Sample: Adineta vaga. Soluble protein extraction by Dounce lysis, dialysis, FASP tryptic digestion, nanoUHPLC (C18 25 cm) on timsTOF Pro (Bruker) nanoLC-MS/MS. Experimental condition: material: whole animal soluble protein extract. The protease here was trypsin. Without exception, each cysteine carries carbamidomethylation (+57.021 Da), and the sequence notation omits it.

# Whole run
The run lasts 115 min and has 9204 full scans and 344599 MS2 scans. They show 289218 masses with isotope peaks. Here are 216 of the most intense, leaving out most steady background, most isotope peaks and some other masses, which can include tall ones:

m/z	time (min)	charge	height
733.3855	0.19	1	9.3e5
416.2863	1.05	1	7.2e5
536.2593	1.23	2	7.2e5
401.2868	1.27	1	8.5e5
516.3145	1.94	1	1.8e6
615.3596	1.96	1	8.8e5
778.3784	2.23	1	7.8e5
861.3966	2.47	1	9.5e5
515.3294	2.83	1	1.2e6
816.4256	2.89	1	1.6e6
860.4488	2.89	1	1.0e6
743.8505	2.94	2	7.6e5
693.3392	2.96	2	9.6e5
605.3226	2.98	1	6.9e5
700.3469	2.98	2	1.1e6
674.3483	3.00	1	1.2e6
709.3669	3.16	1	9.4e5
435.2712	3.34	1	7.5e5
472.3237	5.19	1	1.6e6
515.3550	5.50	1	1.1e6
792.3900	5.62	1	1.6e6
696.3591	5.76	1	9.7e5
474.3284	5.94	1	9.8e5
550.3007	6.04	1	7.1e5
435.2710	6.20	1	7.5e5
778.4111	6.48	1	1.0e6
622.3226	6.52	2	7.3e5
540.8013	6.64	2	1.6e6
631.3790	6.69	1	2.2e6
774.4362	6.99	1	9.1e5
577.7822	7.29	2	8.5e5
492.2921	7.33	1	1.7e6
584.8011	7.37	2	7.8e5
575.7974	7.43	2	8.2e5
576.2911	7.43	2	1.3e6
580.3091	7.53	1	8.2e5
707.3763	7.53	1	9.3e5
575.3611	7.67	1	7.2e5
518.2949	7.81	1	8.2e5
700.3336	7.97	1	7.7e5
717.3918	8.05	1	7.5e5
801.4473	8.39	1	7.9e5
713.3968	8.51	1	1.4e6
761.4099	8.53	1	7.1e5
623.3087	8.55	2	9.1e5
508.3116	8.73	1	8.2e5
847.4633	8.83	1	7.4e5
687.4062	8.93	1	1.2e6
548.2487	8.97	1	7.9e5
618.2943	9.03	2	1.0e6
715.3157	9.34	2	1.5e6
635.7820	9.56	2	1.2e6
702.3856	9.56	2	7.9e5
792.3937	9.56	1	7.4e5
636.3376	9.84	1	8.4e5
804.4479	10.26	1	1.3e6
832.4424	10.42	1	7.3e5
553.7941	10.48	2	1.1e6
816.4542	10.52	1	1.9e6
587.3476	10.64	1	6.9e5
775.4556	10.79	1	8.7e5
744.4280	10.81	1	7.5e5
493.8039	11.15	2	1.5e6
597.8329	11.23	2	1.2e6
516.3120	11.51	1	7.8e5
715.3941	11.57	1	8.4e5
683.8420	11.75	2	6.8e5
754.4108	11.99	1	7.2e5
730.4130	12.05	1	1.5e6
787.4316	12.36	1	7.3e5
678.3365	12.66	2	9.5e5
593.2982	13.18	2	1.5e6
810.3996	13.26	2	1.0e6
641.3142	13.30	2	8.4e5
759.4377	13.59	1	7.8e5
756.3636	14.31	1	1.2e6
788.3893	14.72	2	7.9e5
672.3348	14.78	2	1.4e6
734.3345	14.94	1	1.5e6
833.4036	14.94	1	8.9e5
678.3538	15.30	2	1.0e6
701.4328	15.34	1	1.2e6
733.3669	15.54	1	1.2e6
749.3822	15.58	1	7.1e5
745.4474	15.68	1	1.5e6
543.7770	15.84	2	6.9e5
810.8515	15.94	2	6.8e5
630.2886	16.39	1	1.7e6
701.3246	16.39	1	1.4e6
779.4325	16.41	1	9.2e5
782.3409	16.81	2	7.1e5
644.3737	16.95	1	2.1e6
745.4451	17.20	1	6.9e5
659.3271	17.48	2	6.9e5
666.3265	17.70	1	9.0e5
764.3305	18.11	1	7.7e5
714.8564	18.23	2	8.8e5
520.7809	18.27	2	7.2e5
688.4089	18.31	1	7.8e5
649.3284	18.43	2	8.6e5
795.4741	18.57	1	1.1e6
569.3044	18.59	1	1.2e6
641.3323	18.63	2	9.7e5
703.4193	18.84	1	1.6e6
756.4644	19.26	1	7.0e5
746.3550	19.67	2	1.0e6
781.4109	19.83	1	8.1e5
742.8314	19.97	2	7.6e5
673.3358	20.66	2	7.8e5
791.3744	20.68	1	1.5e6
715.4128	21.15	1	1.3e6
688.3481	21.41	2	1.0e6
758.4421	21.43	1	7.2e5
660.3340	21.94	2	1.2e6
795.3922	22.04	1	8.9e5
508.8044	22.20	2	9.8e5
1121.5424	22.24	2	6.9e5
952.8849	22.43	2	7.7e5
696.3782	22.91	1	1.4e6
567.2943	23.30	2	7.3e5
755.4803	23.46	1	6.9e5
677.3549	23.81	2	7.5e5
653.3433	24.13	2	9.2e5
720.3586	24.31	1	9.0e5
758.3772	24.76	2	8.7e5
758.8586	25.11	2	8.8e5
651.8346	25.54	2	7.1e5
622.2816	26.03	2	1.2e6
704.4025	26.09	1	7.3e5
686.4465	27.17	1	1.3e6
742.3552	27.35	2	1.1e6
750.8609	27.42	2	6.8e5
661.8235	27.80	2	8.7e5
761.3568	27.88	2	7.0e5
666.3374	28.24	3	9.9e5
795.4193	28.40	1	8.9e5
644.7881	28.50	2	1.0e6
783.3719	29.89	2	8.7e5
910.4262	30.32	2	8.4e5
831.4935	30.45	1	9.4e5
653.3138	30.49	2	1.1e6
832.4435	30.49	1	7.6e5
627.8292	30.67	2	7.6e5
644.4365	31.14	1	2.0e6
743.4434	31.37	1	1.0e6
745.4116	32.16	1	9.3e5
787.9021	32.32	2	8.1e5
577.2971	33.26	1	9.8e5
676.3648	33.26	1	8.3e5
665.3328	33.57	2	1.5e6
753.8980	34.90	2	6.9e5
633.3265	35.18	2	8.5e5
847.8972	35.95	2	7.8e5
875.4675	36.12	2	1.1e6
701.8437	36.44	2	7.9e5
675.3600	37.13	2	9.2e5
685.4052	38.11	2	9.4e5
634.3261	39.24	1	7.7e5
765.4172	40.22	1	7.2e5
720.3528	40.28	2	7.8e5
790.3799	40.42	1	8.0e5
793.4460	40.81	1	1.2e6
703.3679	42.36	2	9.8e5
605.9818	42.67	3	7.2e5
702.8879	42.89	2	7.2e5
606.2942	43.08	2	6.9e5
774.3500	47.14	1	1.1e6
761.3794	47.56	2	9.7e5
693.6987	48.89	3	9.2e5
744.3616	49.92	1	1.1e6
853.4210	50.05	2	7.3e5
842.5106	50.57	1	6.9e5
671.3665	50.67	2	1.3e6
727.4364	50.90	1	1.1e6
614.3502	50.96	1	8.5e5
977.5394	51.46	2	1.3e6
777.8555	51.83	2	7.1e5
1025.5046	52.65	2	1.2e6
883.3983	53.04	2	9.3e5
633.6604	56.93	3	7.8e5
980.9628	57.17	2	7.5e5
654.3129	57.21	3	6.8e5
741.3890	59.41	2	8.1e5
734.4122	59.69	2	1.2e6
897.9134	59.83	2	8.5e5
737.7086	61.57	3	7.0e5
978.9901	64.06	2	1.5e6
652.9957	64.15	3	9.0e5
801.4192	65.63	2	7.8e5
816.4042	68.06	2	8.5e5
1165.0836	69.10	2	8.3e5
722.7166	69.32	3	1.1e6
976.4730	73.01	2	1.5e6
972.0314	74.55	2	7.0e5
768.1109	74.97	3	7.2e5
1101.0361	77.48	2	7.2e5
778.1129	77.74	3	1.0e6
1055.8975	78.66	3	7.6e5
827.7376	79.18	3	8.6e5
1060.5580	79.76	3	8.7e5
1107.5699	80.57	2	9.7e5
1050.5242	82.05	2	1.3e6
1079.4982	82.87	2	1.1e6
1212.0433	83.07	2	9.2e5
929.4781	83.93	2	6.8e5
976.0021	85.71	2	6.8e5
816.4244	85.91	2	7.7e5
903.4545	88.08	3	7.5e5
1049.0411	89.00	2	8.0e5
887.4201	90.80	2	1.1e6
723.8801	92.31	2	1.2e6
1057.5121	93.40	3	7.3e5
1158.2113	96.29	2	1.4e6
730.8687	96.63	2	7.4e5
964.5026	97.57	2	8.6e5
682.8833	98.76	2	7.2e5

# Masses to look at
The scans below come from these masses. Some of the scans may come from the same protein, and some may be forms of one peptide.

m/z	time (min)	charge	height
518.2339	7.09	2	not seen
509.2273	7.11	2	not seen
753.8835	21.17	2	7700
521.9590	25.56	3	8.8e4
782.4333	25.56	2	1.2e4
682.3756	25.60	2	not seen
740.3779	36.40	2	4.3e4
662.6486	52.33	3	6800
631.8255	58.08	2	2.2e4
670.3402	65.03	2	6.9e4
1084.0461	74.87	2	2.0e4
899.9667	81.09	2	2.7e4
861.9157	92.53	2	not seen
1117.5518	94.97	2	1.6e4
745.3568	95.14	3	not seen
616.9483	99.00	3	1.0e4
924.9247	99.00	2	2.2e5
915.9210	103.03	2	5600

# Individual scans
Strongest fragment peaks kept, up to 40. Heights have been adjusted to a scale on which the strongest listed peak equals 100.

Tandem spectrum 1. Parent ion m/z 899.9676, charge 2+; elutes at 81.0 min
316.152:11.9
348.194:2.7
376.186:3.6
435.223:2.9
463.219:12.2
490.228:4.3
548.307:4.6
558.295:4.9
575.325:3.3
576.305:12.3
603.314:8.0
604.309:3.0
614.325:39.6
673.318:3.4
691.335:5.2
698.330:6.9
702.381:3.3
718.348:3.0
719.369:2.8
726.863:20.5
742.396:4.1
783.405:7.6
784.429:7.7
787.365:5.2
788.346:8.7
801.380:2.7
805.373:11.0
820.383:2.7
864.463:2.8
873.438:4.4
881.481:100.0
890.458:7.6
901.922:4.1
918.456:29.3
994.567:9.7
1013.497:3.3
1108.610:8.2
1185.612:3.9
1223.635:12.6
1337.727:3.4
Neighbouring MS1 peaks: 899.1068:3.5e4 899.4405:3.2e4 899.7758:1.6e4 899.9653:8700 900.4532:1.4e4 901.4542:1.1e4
Possible identities:
- SEVFIDNLPGLPDNIR, probability 99%
Source protein: SPRY domain-containing protein 7 (XAT740_LOCUS19720, A0A814R2N0, Adineta ricciae)
Annotation:
316.152:11.9 b3
348.194:2.7 unknown
376.186:3.6 internal EVF
435.223:2.9 a4
463.219:12.2 b4
490.228:4.3 internal FIDN
548.307:4.6 a5
558.295:4.9 b5-H2O
575.325:3.3 unknown
576.305:12.3 b5
603.314:8.0 y11-H2O++
604.309:3.0 unknown
614.325:39.6 y5
673.318:3.4 b6-H2O
691.335:5.2 b6
698.330:6.9 unknown
702.381:3.3 unknown
718.348:3.0 unknown
719.369:2.8 unknown
726.863:20.5 unknown
742.396:4.1 y13++
783.405:7.6 unknown
784.429:7.7 y7
787.365:5.2 b7-H2O
788.346:8.7 b7-NH3
801.380:2.7 unknown
805.373:11.0 b7
820.383:2.7 unknown
864.463:2.8 y8-NH3
873.438:4.4 unknown
881.481:100.0 y8
890.458:7.6 a8
901.922:4.1 unknown
918.456:29.3 b8
994.567:9.7 y9
1013.497:3.3 unknown
1108.610:8.2 y10
1185.612:3.9 b11
1223.635:12.6 y11
1337.727:3.4 unknown

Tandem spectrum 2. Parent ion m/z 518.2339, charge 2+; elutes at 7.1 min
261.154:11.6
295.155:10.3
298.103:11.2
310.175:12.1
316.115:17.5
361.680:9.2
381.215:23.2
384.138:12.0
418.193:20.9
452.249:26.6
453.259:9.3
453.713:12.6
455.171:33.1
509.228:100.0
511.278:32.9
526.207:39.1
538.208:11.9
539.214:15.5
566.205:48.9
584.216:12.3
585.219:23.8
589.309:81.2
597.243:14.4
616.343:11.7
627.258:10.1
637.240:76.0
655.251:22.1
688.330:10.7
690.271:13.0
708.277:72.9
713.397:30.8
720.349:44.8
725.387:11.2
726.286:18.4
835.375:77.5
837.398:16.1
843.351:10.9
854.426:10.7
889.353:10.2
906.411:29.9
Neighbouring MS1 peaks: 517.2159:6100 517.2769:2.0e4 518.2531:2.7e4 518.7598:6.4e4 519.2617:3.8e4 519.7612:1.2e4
Possible identities:
- EADMHAAYK, probability 99%
Source protein: U1 small nuclear ribonucleoprotein 70 kDa (JYZ213_LOCUS3306, A0A813QBY5, Adineta steineri)
Annotation:
261.154:11.6 unknown
295.155:10.3 y5++
298.103:11.2 b3-H2O
310.175:12.1 y2
316.115:17.5 b3
361.680:9.2 unknown
381.215:23.2 y3
384.138:12.0 unknown
418.193:20.9 y7++
452.249:26.6 y4
453.259:9.3 unknown
453.713:12.6 y8++
455.171:33.1 internal ADMH
509.228:100.0 parent-H2O++
511.278:32.9 unknown
526.207:39.1 unknown
538.208:11.9 unknown
539.214:15.5 unknown
566.205:48.9 b5-H2O
584.216:12.3 b5
585.219:23.8 unknown
589.309:81.2 y5
597.243:14.4 unknown
616.343:11.7 unknown
627.258:10.1 a6
637.240:76.0 b6-H2O
655.251:22.1 b6
688.330:10.7 unknown
690.271:13.0 unknown
708.277:72.9 b7-H2O
713.397:30.8 unknown
720.349:44.8 y6
725.387:11.2 unknown
726.286:18.4 b7
835.375:77.5 y7
837.398:16.1 unknown
843.351:10.9 unknown
854.426:10.7 unknown
889.353:10.2 b8
906.411:29.9 y8

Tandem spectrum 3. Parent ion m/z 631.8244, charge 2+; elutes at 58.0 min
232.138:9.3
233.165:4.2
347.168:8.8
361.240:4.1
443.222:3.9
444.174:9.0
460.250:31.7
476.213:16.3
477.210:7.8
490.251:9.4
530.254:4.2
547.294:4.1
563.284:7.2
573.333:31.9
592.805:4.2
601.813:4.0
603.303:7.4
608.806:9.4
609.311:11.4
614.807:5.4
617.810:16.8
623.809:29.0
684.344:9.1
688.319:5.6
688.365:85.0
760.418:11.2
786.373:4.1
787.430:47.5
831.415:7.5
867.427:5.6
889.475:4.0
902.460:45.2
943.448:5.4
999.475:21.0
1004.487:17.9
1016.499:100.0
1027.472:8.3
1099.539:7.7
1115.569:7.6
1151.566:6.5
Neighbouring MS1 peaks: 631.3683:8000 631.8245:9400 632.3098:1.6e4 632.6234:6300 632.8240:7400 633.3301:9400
Possible identities:
- FVNDVDVLEGR, probability 98%
Source protein: SPRY domain-containing protein 7 (XAT740_LOCUS19720, A0A814R2N0, Adineta ricciae)
Annotation:
232.138:9.3 y2
233.165:4.2 unknown
347.168:8.8 unknown
361.240:4.1 unknown
443.222:3.9 y8-NH3++
444.174:9.0 internal NDVD
460.250:31.7 unknown
476.213:16.3 b4
477.210:7.8 unknown
490.251:9.4 unknown
530.254:4.2 unknown
547.294:4.1 unknown
563.284:7.2 unknown
573.333:31.9 y5
592.805:4.2 unknown
601.813:4.0 unknown
603.303:7.4 unknown
608.806:9.4 unknown
609.311:11.4 unknown
614.807:5.4 unknown
617.810:16.8 unknown
623.809:29.0 unknown
684.344:9.1 unknown
688.319:5.6 unknown
688.365:85.0 y6
760.418:11.2 unknown
786.373:4.1 unknown
787.430:47.5 y7
831.415:7.5 unknown
867.427:5.6 unknown
889.475:4.0 unknown
902.460:45.2 b8
943.448:5.4 unknown
999.475:21.0 y9-NH3
1004.487:17.9 unknown
1016.499:100.0 y9
1027.472:8.3 unknown
1099.539:7.7 unknown
1115.569:7.6 y10
1151.566:6.5 unknown

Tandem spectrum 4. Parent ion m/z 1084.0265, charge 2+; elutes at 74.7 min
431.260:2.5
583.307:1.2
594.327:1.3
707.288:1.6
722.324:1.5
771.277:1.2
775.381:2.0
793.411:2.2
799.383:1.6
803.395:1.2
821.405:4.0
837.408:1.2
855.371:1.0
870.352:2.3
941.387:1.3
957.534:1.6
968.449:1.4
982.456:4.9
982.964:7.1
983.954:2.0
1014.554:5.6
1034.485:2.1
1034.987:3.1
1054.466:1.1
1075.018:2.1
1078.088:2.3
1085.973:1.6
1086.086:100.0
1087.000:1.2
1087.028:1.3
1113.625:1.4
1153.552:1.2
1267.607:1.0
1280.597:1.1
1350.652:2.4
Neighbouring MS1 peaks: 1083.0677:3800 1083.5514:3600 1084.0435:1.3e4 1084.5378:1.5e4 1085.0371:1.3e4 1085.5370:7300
Possible identities: unidentified

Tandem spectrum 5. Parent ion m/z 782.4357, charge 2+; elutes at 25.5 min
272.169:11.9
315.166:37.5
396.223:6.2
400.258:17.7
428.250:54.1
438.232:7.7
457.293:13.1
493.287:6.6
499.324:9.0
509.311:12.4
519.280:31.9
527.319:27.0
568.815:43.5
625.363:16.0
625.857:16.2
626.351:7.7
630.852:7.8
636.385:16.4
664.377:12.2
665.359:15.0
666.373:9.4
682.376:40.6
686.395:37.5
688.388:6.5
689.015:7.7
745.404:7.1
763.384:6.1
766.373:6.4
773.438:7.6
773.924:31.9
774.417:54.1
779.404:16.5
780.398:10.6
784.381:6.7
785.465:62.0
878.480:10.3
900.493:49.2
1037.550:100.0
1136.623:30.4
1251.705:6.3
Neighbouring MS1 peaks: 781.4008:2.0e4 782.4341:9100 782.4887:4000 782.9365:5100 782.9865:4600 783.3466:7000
Possible identities:
- SINLVHDVQTGKPR, probability 99%
Source protein: U1 small nuclear ribonucleoprotein 70 kDa (JYZ213_LOCUS3306, A0A813QBY5, Adineta steineri)
Annotation:
272.169:11.9 y2
315.166:37.5 b3
396.223:6.2 unknown
400.258:17.7 a4
428.250:54.1 b4
438.232:7.7 unknown
457.293:13.1 y4
493.287:6.6 unknown
499.324:9.0 a5
509.311:12.4 b5-H2O
519.280:31.9 y9++
527.319:27.0 b5
568.815:43.5 y10++
625.363:16.0 y11++
625.857:16.2 unknown
626.351:7.7 unknown
630.852:7.8 unknown
636.385:16.4 a6
664.377:12.2 b6
665.359:15.0 unknown
666.373:9.4 unknown
682.376:40.6 y12++
686.395:37.5 y6
688.388:6.5 unknown
689.015:7.7 unknown
745.404:7.1 unknown
763.384:6.1 unknown
766.373:6.4 unknown
773.438:7.6 parent-H2O++
773.924:31.9 parent-NH3++
774.417:54.1 unknown
779.404:16.5 b7
780.398:10.6 unknown
784.381:6.7 unknown
785.465:62.0 y7
878.480:10.3 b8
900.493:49.2 y8
1037.550:100.0 y9
1136.623:30.4 y10
1251.705:6.3 unknown

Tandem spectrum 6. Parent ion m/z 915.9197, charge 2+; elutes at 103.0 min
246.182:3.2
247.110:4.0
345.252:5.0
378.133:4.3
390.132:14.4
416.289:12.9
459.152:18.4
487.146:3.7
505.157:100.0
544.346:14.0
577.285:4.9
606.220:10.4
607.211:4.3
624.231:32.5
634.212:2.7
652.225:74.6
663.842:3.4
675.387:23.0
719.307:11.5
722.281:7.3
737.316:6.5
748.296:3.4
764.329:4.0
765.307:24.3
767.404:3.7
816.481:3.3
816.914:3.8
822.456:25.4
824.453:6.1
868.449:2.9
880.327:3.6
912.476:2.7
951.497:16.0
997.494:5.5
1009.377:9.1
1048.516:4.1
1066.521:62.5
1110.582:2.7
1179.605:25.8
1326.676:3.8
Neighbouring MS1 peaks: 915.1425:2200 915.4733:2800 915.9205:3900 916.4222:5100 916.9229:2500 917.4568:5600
Possible identities:
- [-18.0106]-EYDDFIDEFMQAVVK, probability 75%
Source protein: Malic enzyme (OKA104_LOCUS25557, A0A814QV76, Adineta steineri), if the peptide is right
Annotation:
246.182:3.2 y2
247.110:4.0 a2
345.252:5.0 y3
378.133:4.3 internal DDF
390.132:14.4 b3
416.289:12.9 y4
459.152:18.4 unknown
487.146:3.7 b4-H2O
505.157:100.0 b4
544.346:14.0 y5
577.285:4.9 unknown
606.220:10.4 unknown
607.211:4.3 unknown
624.231:32.5 a5
634.212:2.7 b5-H2O
652.225:74.6 b5
663.842:3.4 y11++
675.387:23.0 y6
719.307:11.5 unknown
722.281:7.3 unknown
737.316:6.5 a6
748.296:3.4 unknown
764.329:4.0 unknown
765.307:24.3 b6
767.404:3.7 unknown
816.481:3.3 unknown
816.914:3.8 unknown
822.456:25.4 y7
824.453:6.1 unknown
868.449:2.9 unknown
880.327:3.6 b7
912.476:2.7 unknown
951.497:16.0 y8
997.494:5.5 unknown
1009.377:9.1 b8
1048.516:4.1 y9-H2O
1066.521:62.5 y9
1110.582:2.7 unknown
1179.605:25.8 y10
1326.676:3.8 y11

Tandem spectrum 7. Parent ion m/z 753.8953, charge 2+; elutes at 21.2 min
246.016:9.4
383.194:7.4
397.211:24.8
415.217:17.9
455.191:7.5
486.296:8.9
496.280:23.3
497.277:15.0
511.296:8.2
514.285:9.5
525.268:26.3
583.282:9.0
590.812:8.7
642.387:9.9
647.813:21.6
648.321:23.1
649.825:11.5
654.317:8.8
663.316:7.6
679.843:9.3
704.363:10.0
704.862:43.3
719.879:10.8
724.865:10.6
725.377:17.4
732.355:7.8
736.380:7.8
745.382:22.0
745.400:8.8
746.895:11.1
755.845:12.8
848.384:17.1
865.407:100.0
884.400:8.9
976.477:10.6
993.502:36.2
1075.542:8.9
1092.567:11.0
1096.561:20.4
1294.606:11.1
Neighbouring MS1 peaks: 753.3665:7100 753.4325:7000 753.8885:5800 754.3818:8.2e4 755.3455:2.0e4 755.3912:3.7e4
Possible identities:
- VIDSVKPNENYTK, probability 99%
Source protein: E3 ubiquitin-protein ligase RNF123-like (XAT740_LOCUS18108, A0A814NT62, Adineta ricciae)
Annotation:
246.016:9.4 unknown
383.194:7.4 unknown
397.211:24.8 b4-H2O
415.217:17.9 b4
455.191:7.5 internal PNEN
486.296:8.9 a5
496.280:23.3 b5-H2O
497.277:15.0 unknown
511.296:8.2 unknown
514.285:9.5 b5
525.268:26.3 y4
583.282:9.0 unknown
590.812:8.7 unknown
642.387:9.9 b6
647.813:21.6 y11++
648.321:23.1 unknown
649.825:11.5 unknown
654.317:8.8 y5
663.316:7.6 unknown
679.843:9.3 unknown
704.363:10.0 y12++
704.862:43.3 unknown
719.879:10.8 unknown
724.865:10.6 unknown
725.377:17.4 unknown
732.355:7.8 unknown
736.380:7.8 unknown
745.382:22.0 parent-NH3++
745.400:8.8 unknown
746.895:11.1 unknown
755.845:12.8 unknown
848.384:17.1 y7-NH3
865.407:100.0 y7
884.400:8.9 unknown
976.477:10.6 y8-NH3
993.502:36.2 y8
1075.542:8.9 y9-NH3
1092.567:11.0 y9
1096.561:20.4 b10
1294.606:11.1 y11

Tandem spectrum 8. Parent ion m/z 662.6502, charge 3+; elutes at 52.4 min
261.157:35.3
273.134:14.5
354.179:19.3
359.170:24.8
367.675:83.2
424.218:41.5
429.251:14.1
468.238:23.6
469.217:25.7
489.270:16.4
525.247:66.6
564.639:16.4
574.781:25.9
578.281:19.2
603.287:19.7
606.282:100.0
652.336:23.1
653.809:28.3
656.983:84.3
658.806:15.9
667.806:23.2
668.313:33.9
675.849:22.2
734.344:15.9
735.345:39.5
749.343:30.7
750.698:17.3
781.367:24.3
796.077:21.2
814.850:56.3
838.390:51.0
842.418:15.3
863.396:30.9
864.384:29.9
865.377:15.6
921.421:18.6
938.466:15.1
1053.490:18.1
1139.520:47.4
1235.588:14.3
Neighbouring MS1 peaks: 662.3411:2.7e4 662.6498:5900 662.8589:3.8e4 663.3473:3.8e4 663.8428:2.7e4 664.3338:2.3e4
Possible identities:
- HSFPHQLSDVGEYLDNK, probability 99%
Source protein: E3 ubiquitin-protein ligase RNF123-like (XAT740_LOCUS18108, A0A814NT62, Adineta ricciae)
Annotation:
261.157:35.3 y2
273.134:14.5 unknown
354.179:19.3 unknown
359.170:24.8 unknown
367.675:83.2 b6++
424.218:41.5 b7++
429.251:14.1 unknown
468.238:23.6 unknown
469.217:25.7 b4
489.270:16.4 y4
525.247:66.6 b9++
564.639:16.4 unknown
574.781:25.9 b10++
578.281:19.2 unknown
603.287:19.7 b11++
606.282:100.0 b5
652.336:23.1 y5
653.809:28.3 unknown
656.983:84.3 parent-NH3+++
658.806:15.9 b12-H2O++
667.806:23.2 b12++
668.313:33.9 b12++ iso1
675.849:22.2 unknown
734.344:15.9 b6
735.345:39.5 unknown
749.343:30.7 b13++
750.698:17.3 unknown
781.367:24.3 y6
796.077:21.2 unknown
814.850:56.3 unknown
838.390:51.0 y7
842.418:15.3 unknown
863.396:30.9 b15++
864.384:29.9 unknown
865.377:15.6 unknown
921.421:18.6 unknown
938.466:15.1 unknown
1053.490:18.1 unknown
1139.520:47.4 y10
1235.588:14.3 y11-NH3

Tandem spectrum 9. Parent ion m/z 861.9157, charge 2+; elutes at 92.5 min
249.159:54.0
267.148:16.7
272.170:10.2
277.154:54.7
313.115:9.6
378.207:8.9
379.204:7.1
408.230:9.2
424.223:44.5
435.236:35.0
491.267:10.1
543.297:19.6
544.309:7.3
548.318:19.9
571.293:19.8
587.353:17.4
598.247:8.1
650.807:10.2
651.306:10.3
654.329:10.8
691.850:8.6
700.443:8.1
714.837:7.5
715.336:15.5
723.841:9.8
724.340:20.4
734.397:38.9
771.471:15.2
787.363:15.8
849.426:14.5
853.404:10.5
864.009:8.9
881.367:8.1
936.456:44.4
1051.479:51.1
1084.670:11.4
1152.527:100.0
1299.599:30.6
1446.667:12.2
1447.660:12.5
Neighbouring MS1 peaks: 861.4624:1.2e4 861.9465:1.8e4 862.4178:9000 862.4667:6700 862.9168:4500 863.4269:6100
Possible identities:
- YLFFTDSDWLYPR, probability 99%
Source protein: SPRY domain-containing protein 7 (XAT740_LOCUS19720, A0A814R2N0, Adineta ricciae)
Annotation:
249.159:54.0 a2
267.148:16.7 unknown
272.170:10.2 y2
277.154:54.7 b2
313.115:9.6 unknown
378.207:8.9 unknown
379.204:7.1 unknown
408.230:9.2 internal LFF
424.223:44.5 b3
435.236:35.0 y3
491.267:10.1 unknown
543.297:19.6 a4
544.309:7.3 unknown
548.318:19.9 y4
571.293:19.8 b4
587.353:17.4 unknown
598.247:8.1 unknown
650.807:10.2 unknown
651.306:10.3 unknown
654.329:10.8 b5-H2O
691.850:8.6 unknown
700.443:8.1 unknown
714.837:7.5 y11-H2O++
715.336:15.5 unknown
723.841:9.8 y11++
724.340:20.4 unknown
734.397:38.9 y5
771.471:15.2 unknown
787.363:15.8 b6
849.426:14.5 y6
853.404:10.5 parent-NH3++
864.009:8.9 unknown
881.367:8.1 unknown
936.456:44.4 y7
1051.479:51.1 y8
1084.670:11.4 unknown
1152.527:100.0 y9
1299.599:30.6 y10
1446.667:12.2 y11
1447.660:12.5 y11 iso1

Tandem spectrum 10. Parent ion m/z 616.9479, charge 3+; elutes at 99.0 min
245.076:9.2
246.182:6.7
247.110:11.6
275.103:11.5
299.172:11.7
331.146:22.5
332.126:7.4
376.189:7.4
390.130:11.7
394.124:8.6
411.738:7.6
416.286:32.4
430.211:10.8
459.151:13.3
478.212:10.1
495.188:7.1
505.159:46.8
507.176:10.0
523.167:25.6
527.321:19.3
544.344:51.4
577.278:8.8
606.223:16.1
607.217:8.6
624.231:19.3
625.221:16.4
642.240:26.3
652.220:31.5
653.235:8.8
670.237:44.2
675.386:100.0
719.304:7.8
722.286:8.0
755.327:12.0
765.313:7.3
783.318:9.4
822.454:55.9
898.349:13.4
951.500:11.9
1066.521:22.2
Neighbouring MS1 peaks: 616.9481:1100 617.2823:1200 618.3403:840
Possible identities:
- EYDDFIDEFMQAVVK, probability 99%
Source protein: Malic enzyme (OKA104_LOCUS25557, A0A814QV76, Adineta steineri)
Annotation:
245.076:9.2 internal DE
246.182:6.7 y2
247.110:11.6 unknown
275.103:11.5 b2-H2O
299.172:11.7 internal QAV
331.146:22.5 internal MQA
332.126:7.4 unknown
376.189:7.4 internal DFI
390.130:11.7 b3-H2O
394.124:8.6 internal YDD
411.738:7.6 y7++
416.286:32.4 y4
430.211:10.8 internal MQAV
459.151:13.3 unknown
478.212:10.1 internal FMQA
495.188:7.1 unknown
505.159:46.8 b4-H2O
507.176:10.0 unknown
523.167:25.6 b4
527.321:19.3 y5-NH3
544.344:51.4 y5
577.278:8.8 unknown
606.223:16.1 unknown
607.217:8.6 unknown
624.231:19.3 unknown
625.221:16.4 unknown
642.240:26.3 a5
652.220:31.5 b5-H2O
653.235:8.8 unknown
670.237:44.2 b5
675.386:100.0 y6
719.304:7.8 unknown
722.286:8.0 unknown
755.327:12.0 a6
765.313:7.3 b6-H2O
783.318:9.4 b6
822.454:55.9 y7
898.349:13.4 b7
951.500:11.9 y8
1066.521:22.2 y9

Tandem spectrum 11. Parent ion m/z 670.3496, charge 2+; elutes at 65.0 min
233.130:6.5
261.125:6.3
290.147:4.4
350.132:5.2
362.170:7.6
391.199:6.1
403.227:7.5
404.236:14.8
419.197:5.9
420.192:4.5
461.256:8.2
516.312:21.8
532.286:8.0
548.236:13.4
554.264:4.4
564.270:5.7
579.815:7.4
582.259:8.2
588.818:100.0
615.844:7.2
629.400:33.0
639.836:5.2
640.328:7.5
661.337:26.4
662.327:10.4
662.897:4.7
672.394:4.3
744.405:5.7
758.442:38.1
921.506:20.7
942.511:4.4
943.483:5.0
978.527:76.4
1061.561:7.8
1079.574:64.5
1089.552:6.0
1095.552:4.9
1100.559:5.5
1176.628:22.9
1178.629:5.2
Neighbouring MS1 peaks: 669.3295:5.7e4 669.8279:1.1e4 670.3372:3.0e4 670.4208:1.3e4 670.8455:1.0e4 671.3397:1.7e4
Possible identities: unknown

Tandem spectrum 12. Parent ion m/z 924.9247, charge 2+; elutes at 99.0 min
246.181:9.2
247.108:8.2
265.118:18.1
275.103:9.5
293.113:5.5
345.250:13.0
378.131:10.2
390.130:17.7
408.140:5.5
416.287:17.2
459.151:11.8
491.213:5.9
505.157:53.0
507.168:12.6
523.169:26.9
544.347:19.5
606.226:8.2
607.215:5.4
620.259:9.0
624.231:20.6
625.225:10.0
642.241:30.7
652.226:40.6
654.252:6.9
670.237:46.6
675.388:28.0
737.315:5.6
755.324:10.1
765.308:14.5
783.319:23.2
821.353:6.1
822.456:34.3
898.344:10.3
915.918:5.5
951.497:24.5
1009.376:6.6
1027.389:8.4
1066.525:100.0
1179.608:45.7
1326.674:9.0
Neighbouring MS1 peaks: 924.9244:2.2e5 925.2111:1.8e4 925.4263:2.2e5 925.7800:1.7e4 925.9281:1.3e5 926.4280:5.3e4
The same neutral mass as scan 10, at another charge and at about the same time. Shared peaks include scan 10's b7, y2, y4, y5, y6, y7, y8 and y9.
Possible identities:
- EYDDFIDEFMQAVVK, probability 99%
Source protein: Malic enzyme (OKA104_LOCUS25557, A0A814QV76, Adineta steineri)
Annotation:
246.181:9.2 y2
247.108:8.2 unknown
265.118:18.1 a2
275.103:9.5 b2-H2O
293.113:5.5 b2
345.250:13.0 y3
378.131:10.2 internal DDF
390.130:17.7 b3-H2O
408.140:5.5 b3
416.287:17.2 y4
459.151:11.8 unknown
491.213:5.9 internal DDFI
505.157:53.0 b4-H2O
507.168:12.6 unknown
523.169:26.9 b4
544.347:19.5 y5
606.226:8.2 unknown
607.215:5.4 unknown
620.259:9.0 unknown
624.231:20.6 unknown
625.225:10.0 unknown
642.241:30.7 a5
652.226:40.6 b5-H2O
654.252:6.9 unknown
670.237:46.6 b5
675.388:28.0 y6
737.315:5.6 unknown
755.324:10.1 a6
765.308:14.5 b6-H2O
783.319:23.2 b6
821.353:6.1 unknown
822.456:34.3 y7
898.344:10.3 b7
915.918:5.5 parent-H2O++
951.497:24.5 y8
1009.376:6.6 b8-H2O
1027.389:8.4 b8
1066.525:100.0 y9
1179.608:45.7 y10
1326.674:9.0 y11

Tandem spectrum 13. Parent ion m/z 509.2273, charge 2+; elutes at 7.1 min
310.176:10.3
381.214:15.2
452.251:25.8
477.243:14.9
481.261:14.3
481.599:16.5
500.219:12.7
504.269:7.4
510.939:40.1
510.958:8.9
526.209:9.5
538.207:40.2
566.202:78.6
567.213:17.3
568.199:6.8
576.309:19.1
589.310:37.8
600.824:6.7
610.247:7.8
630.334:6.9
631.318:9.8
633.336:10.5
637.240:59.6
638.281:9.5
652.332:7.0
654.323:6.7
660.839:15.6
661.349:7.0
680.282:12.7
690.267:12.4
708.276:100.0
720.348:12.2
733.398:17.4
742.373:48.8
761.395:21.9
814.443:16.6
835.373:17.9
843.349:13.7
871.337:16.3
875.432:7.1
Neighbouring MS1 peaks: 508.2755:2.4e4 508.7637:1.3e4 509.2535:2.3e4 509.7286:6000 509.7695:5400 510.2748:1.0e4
Against scan 2, the neutral mass is about 18.01 Da lighter. The peaks in common include that scan's y2, y3, y4, y5, y6 and y7. Shifted by that mass: that scan's b5 to 566.202, b6 to 637.240, b7 to 708.276, b8 to 871.337.
Possible identities:
- [-18.0106]-EADMHAAYK, probability 65%
Source protein: U1 small nuclear ribonucleoprotein 70 kDa (JYZ213_LOCUS3306, A0A813QBY5, Adineta steineri), if the peptide is right
Annotation:
310.176:10.3 y2
381.214:15.2 y3
452.251:25.8 y4
477.243:14.9 unknown
481.261:14.3 unknown
481.599:16.5 unknown
500.219:12.7 parent-H2O++
504.269:7.4 unknown
510.939:40.1 unknown
510.958:8.9 unknown
526.209:9.5 unknown
538.207:40.2 a5
566.202:78.6 b5
567.213:17.3 unknown
568.199:6.8 unknown
576.309:19.1 unknown
589.310:37.8 y5
600.824:6.7 unknown
610.247:7.8 unknown
630.334:6.9 unknown
631.318:9.8 unknown
633.336:10.5 unknown
637.240:59.6 b6
638.281:9.5 unknown
652.332:7.0 unknown
654.323:6.7 unknown
660.839:15.6 unknown
661.349:7.0 unknown
680.282:12.7 a7
690.267:12.4 b7-H2O
708.276:100.0 b7
720.348:12.2 y6
733.398:17.4 unknown
742.373:48.8 unknown
761.395:21.9 unknown
814.443:16.6 unknown
835.373:17.9 y7
843.349:13.7 a8
871.337:16.3 b8
875.432:7.1 unknown

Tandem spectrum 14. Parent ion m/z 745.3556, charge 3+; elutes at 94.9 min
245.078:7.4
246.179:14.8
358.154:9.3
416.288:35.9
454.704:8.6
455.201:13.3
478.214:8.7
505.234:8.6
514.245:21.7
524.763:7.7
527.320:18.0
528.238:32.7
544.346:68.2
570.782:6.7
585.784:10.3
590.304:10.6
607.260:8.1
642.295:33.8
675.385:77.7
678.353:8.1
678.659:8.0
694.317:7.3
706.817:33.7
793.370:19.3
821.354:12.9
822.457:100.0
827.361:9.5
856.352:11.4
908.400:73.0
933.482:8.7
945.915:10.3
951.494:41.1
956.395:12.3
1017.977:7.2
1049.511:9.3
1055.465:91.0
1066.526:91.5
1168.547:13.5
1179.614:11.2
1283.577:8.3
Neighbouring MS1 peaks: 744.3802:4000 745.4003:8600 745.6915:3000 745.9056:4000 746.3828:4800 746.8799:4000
Relative to scan 12, the neutral mass is about 385.21 Da heavier. The peaks in common include that scan's y2, y4, y5, y6, y7, y8, y9 and y10. Moved by the same mass: that scan's b5 to 1055.465 (b9 here), b6 to 1168.547 (b10 here), b7 to 1283.577 (b11 here).
Possible identities:
- VTGKEYDDFIDEFMQAVVK, probability 90%
Source protein: Malic enzyme (OKA104_LOCUS25557, A0A814QV76, Adineta steineri)
Annotation:
245.078:7.4 internal DE
246.179:14.8 y2
358.154:9.3 unknown
416.288:35.9 y4
454.704:8.6 b8++
455.201:13.3 unknown
478.214:8.7 internal FMQA
505.234:8.6 internal FIDE
514.245:21.7 unknown
524.763:7.7 y9-H2O++
527.320:18.0 y5-NH3
528.238:32.7 b9++
544.346:68.2 y5
570.782:6.7 unknown
585.784:10.3 unknown
590.304:10.6 y10++
607.260:8.1 unknown
642.295:33.8 b11++
675.385:77.7 y6
678.353:8.1 b6
678.659:8.0 y17+++
694.317:7.3 unknown
706.817:33.7 b12++
793.370:19.3 b7
821.354:12.9 unknown
822.457:100.0 y7
827.361:9.5 unknown
856.352:11.4 unknown
908.400:73.0 b8
933.482:8.7 y8-H2O
945.915:10.3 unknown
951.494:41.1 y8
956.395:12.3 unknown
1017.977:7.2 unknown
1049.511:9.3 y9-NH3
1055.465:91.0 b9
1066.526:91.5 y9
1168.547:13.5 b10
1179.614:11.2 y10
1283.577:8.3 b11

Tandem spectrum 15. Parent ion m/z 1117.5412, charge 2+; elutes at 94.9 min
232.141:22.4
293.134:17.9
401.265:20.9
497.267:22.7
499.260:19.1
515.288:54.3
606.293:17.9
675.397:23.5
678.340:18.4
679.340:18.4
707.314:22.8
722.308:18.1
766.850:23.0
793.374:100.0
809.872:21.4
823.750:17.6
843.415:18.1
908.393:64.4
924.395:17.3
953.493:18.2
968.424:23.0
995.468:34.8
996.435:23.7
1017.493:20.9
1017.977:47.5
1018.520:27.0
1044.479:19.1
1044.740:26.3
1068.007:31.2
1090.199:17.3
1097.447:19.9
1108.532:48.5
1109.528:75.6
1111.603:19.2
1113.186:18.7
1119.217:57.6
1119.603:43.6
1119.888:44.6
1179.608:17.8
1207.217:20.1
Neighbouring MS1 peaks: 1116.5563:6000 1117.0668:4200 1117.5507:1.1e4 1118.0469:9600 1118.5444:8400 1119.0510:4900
Same neutral mass as scan 14, at another charge and at about the same time. The peaks in common include scan 14's b6, b7, b8, y6 and y10.
Possible identities:
- VTGKEYDDFIDEFMQAVVK, probability 85%
- VTGKEYDDFVDEFMQAIVK, probability 10%
Another sequence also explains some of the peaks.
Source protein: Malic enzyme (OKA104_LOCUS25557, A0A814QV76, Adineta steineri)
Annotation for the leading candidate:
232.141:22.4 unknown
293.134:17.9 unknown
401.265:20.9 unknown
497.267:22.7 b5-H2O
499.260:19.1 unknown
515.288:54.3 b5
606.293:17.9 unknown
675.397:23.5 y6
678.340:18.4 b6
679.340:18.4 unknown
707.314:22.8 unknown
722.308:18.1 unknown
766.850:23.0 unknown
793.374:100.0 b7
809.872:21.4 unknown
823.750:17.6 unknown
843.415:18.1 unknown
908.393:64.4 b8
924.395:17.3 unknown
953.493:18.2 unknown
968.424:23.0 unknown
995.468:34.8 unknown
996.435:23.7 unknown
1017.493:20.9 y17++
1017.977:47.5 unknown
1018.520:27.0 unknown
1044.479:19.1 b18++
1044.740:26.3 unknown
1068.007:31.2 y18++
1090.199:17.3 unknown
1097.447:19.9 unknown
1108.532:48.5 parent-H2O++
1109.528:75.6 unknown
1111.603:19.2 unknown
1113.186:18.7 unknown
1119.217:57.6 unknown
1119.603:43.6 unknown
1119.888:44.6 unknown
1179.608:17.8 y10
1207.217:20.1 unknown

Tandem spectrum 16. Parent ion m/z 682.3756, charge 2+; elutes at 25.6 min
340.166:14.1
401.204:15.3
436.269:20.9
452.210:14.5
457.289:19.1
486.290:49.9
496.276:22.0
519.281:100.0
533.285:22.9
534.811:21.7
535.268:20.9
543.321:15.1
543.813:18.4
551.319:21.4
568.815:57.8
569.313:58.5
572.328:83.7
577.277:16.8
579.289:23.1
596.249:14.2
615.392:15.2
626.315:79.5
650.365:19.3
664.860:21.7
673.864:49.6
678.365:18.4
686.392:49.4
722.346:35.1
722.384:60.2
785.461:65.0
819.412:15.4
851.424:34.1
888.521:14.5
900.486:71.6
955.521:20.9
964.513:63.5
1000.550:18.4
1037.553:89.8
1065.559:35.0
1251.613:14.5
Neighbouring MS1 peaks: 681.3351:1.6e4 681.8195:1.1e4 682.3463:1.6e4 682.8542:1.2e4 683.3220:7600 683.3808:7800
Relative to scan 5, this peptide measures about 200.12 Da lighter. Recurring here: that scan's y4, y6, y7, y8, y9, y9++ and y10++. Shifted by that mass: scan 5's b7 to 579.289 (b5 here), b8 to 678.365 (b6 here).
Possible identities:
- NLVHDVQTGKPR, probability 99%
Source protein: U1 small nuclear ribonucleoprotein 70 kDa (JYZ213_LOCUS3306, A0A813QBY5, Adineta steineri)
Annotation:
340.166:14.1 unknown
401.204:15.3 unknown
436.269:20.9 unknown
452.210:14.5 unknown
457.289:19.1 y4
486.290:49.9 unknown
496.276:22.0 unknown
519.281:100.0 y9++
533.285:22.9 unknown
534.811:21.7 unknown
535.268:20.9 unknown
543.321:15.1 unknown
543.813:18.4 unknown
551.319:21.4 unknown
568.815:57.8 y10++
569.313:58.5 y10++ iso1
572.328:83.7 unknown
577.277:16.8 unknown
579.289:23.1 b5
596.249:14.2 unknown
615.392:15.2 unknown
626.315:79.5 unknown
650.365:19.3 a6
664.860:21.7 unknown
673.864:49.6 parent-NH3++
678.365:18.4 b6
686.392:49.4 y6
722.346:35.1 unknown
722.384:60.2 unknown
785.461:65.0 y7
819.412:15.4 unknown
851.424:34.1 unknown
888.521:14.5 unknown
900.486:71.6 y8
955.521:20.9 unknown
964.513:63.5 unknown
1000.550:18.4 unknown
1037.553:89.8 y9
1065.559:35.0 unknown
1251.613:14.5 unknown

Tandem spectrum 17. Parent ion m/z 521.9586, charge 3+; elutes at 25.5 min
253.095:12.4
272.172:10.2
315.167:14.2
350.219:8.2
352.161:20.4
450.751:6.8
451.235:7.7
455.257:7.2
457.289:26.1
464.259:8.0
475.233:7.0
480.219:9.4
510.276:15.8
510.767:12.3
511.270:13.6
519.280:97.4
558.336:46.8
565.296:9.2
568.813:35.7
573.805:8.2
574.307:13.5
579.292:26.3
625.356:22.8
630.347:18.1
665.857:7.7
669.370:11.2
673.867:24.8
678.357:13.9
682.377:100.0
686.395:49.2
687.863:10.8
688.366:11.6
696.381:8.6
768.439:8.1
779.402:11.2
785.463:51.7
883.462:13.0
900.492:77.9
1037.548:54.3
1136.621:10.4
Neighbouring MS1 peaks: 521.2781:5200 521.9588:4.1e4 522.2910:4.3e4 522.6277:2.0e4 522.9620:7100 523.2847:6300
The same neutral mass as scan 5, at another charge and at about the same time. Shared peaks include scan 5's y7, y8, y9, y9++, y10, y10++, y11++ and y12++.
Possible identities:
- SINLVHDVQTGKPR, probability 99%
Source protein: U1 small nuclear ribonucleoprotein 70 kDa (JYZ213_LOCUS3306, A0A813QBY5, Adineta steineri)
Annotation:
253.095:12.4 internal HD
272.172:10.2 y2
315.167:14.2 b3
350.219:8.2 internal LVH
352.161:20.4 internal VHD
450.751:6.8 y8++
451.235:7.7 unknown
455.257:7.2 y12+++
457.289:26.1 y4
464.259:8.0 internal NLVH
475.233:7.0 unknown
480.219:9.4 internal HDVQ
510.276:15.8 y9-H2O++
510.767:12.3 y9-NH3++
511.270:13.6 y9-NH3++ iso1
519.280:97.4 y9++
558.336:46.8 y5
565.296:9.2 unknown
568.813:35.7 y10++
573.805:8.2 b11-H2O++
574.307:13.5 unknown
579.292:26.3 unknown
625.356:22.8 y11++
630.347:18.1 unknown
665.857:7.7 unknown
669.370:11.2 y6-NH3
673.867:24.8 y12-NH3++
678.357:13.9 unknown
682.377:100.0 y12++
686.395:49.2 y6
687.863:10.8 unknown
688.366:11.6 unknown
696.381:8.6 unknown
768.439:8.1 y7-NH3
779.402:11.2 b7
785.463:51.7 y7
883.462:13.0 y8-NH3
900.492:77.9 y8
1037.548:54.3 y9
1136.621:10.4 y10

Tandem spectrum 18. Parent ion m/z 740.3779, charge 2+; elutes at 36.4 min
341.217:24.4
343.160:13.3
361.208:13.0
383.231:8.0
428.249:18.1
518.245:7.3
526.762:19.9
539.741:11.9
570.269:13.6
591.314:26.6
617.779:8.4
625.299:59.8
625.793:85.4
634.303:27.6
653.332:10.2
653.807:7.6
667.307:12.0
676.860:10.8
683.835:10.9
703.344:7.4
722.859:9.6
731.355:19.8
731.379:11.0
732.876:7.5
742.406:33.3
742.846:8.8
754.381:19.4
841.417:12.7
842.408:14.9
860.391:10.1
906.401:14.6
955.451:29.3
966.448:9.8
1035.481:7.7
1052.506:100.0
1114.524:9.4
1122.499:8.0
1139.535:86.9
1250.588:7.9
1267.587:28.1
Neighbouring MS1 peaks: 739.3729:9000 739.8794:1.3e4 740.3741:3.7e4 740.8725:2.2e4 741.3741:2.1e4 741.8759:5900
Possible identities: no confident match

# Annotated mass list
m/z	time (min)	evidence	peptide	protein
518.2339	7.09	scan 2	EADMHAAYK	U1 small nuclear ribonucleoprotein 70 kDa (A0A813QBY5)
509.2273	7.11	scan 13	[-18.0106]-EADMHAAYK (uncertain)	U1 small nuclear ribonucleoprotein 70 kDa (A0A813QBY5), if the peptide is right
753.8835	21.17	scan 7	VIDSVKPNENYTK	E3 ubiquitin-protein ligase RNF123-like (A0A814NT62)
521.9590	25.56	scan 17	SINLVHDVQTGKPR	U1 small nuclear ribonucleoprotein 70 kDa (A0A813QBY5)
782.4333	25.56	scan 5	SINLVHDVQTGKPR	U1 small nuclear ribonucleoprotein 70 kDa (A0A813QBY5)
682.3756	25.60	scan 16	NLVHDVQTGKPR	U1 small nuclear ribonucleoprotein 70 kDa (A0A813QBY5)
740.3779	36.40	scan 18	unknown	-
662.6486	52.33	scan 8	HSFPHQLSDVGEYLDNK	E3 ubiquitin-protein ligase RNF123-like (A0A814NT62)
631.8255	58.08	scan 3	FVNDVDVLEGR	SPRY domain-containing protein 7 (A0A814R2N0)
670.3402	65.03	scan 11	unknown	-
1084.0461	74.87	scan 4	unknown	-
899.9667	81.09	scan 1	SEVFIDNLPGLPDNIR	SPRY domain-containing protein 7 (A0A814R2N0)
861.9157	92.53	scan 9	YLFFTDSDWLYPR	SPRY domain-containing protein 7 (A0A814R2N0)
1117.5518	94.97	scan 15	VTGKEYDDFIDEFMQAVVK	Malic enzyme (A0A814QV76)
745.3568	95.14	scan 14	VTGKEYDDFIDEFMQAVVK	Malic enzyme (A0A814QV76)
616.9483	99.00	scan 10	EYDDFIDEFMQAVVK	Malic enzyme (A0A814QV76)
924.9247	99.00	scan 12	EYDDFIDEFMQAVVK	Malic enzyme (A0A814QV76)
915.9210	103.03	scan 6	[-18.0106]-EYDDFIDEFMQAVVK (uncertain)	Malic enzyme (A0A814QV76), if the peptide is right

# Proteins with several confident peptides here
- Scans 1, 3 and 9: 3 peptides of SPRY domain-containing protein 7 (XAT740_LOCUS19720, A0A814R2N0, Adineta ricciae). These scans cover residues 212-235 and 308-323 of its 579 residues.
- Scans 2, 5, 16 and 17: 3 peptides of U1 small nuclear ribonucleoprotein 70 kDa (JYZ213_LOCUS3306, A0A813QBY5, Adineta steineri). These scans cover residues 130-143 and 153-161 of its 527 residues. Scan 13 may belong here too.
- Scans 7 and 8: 2 peptides of E3 ubiquitin-protein ligase RNF123-like (XAT740_LOCUS18108, A0A814NT62, Adineta ricciae). These scans cover residues 32-48 and 1205-1217 of its 1219 residues.
- Scans 10, 12, 14 and 15: 2 peptides of Malic enzyme (OKA104_LOCUS25557, A0A814QV76, Adineta steineri). These scans cover residues 258-276 of its 604 residues. Scan 6 may belong here too.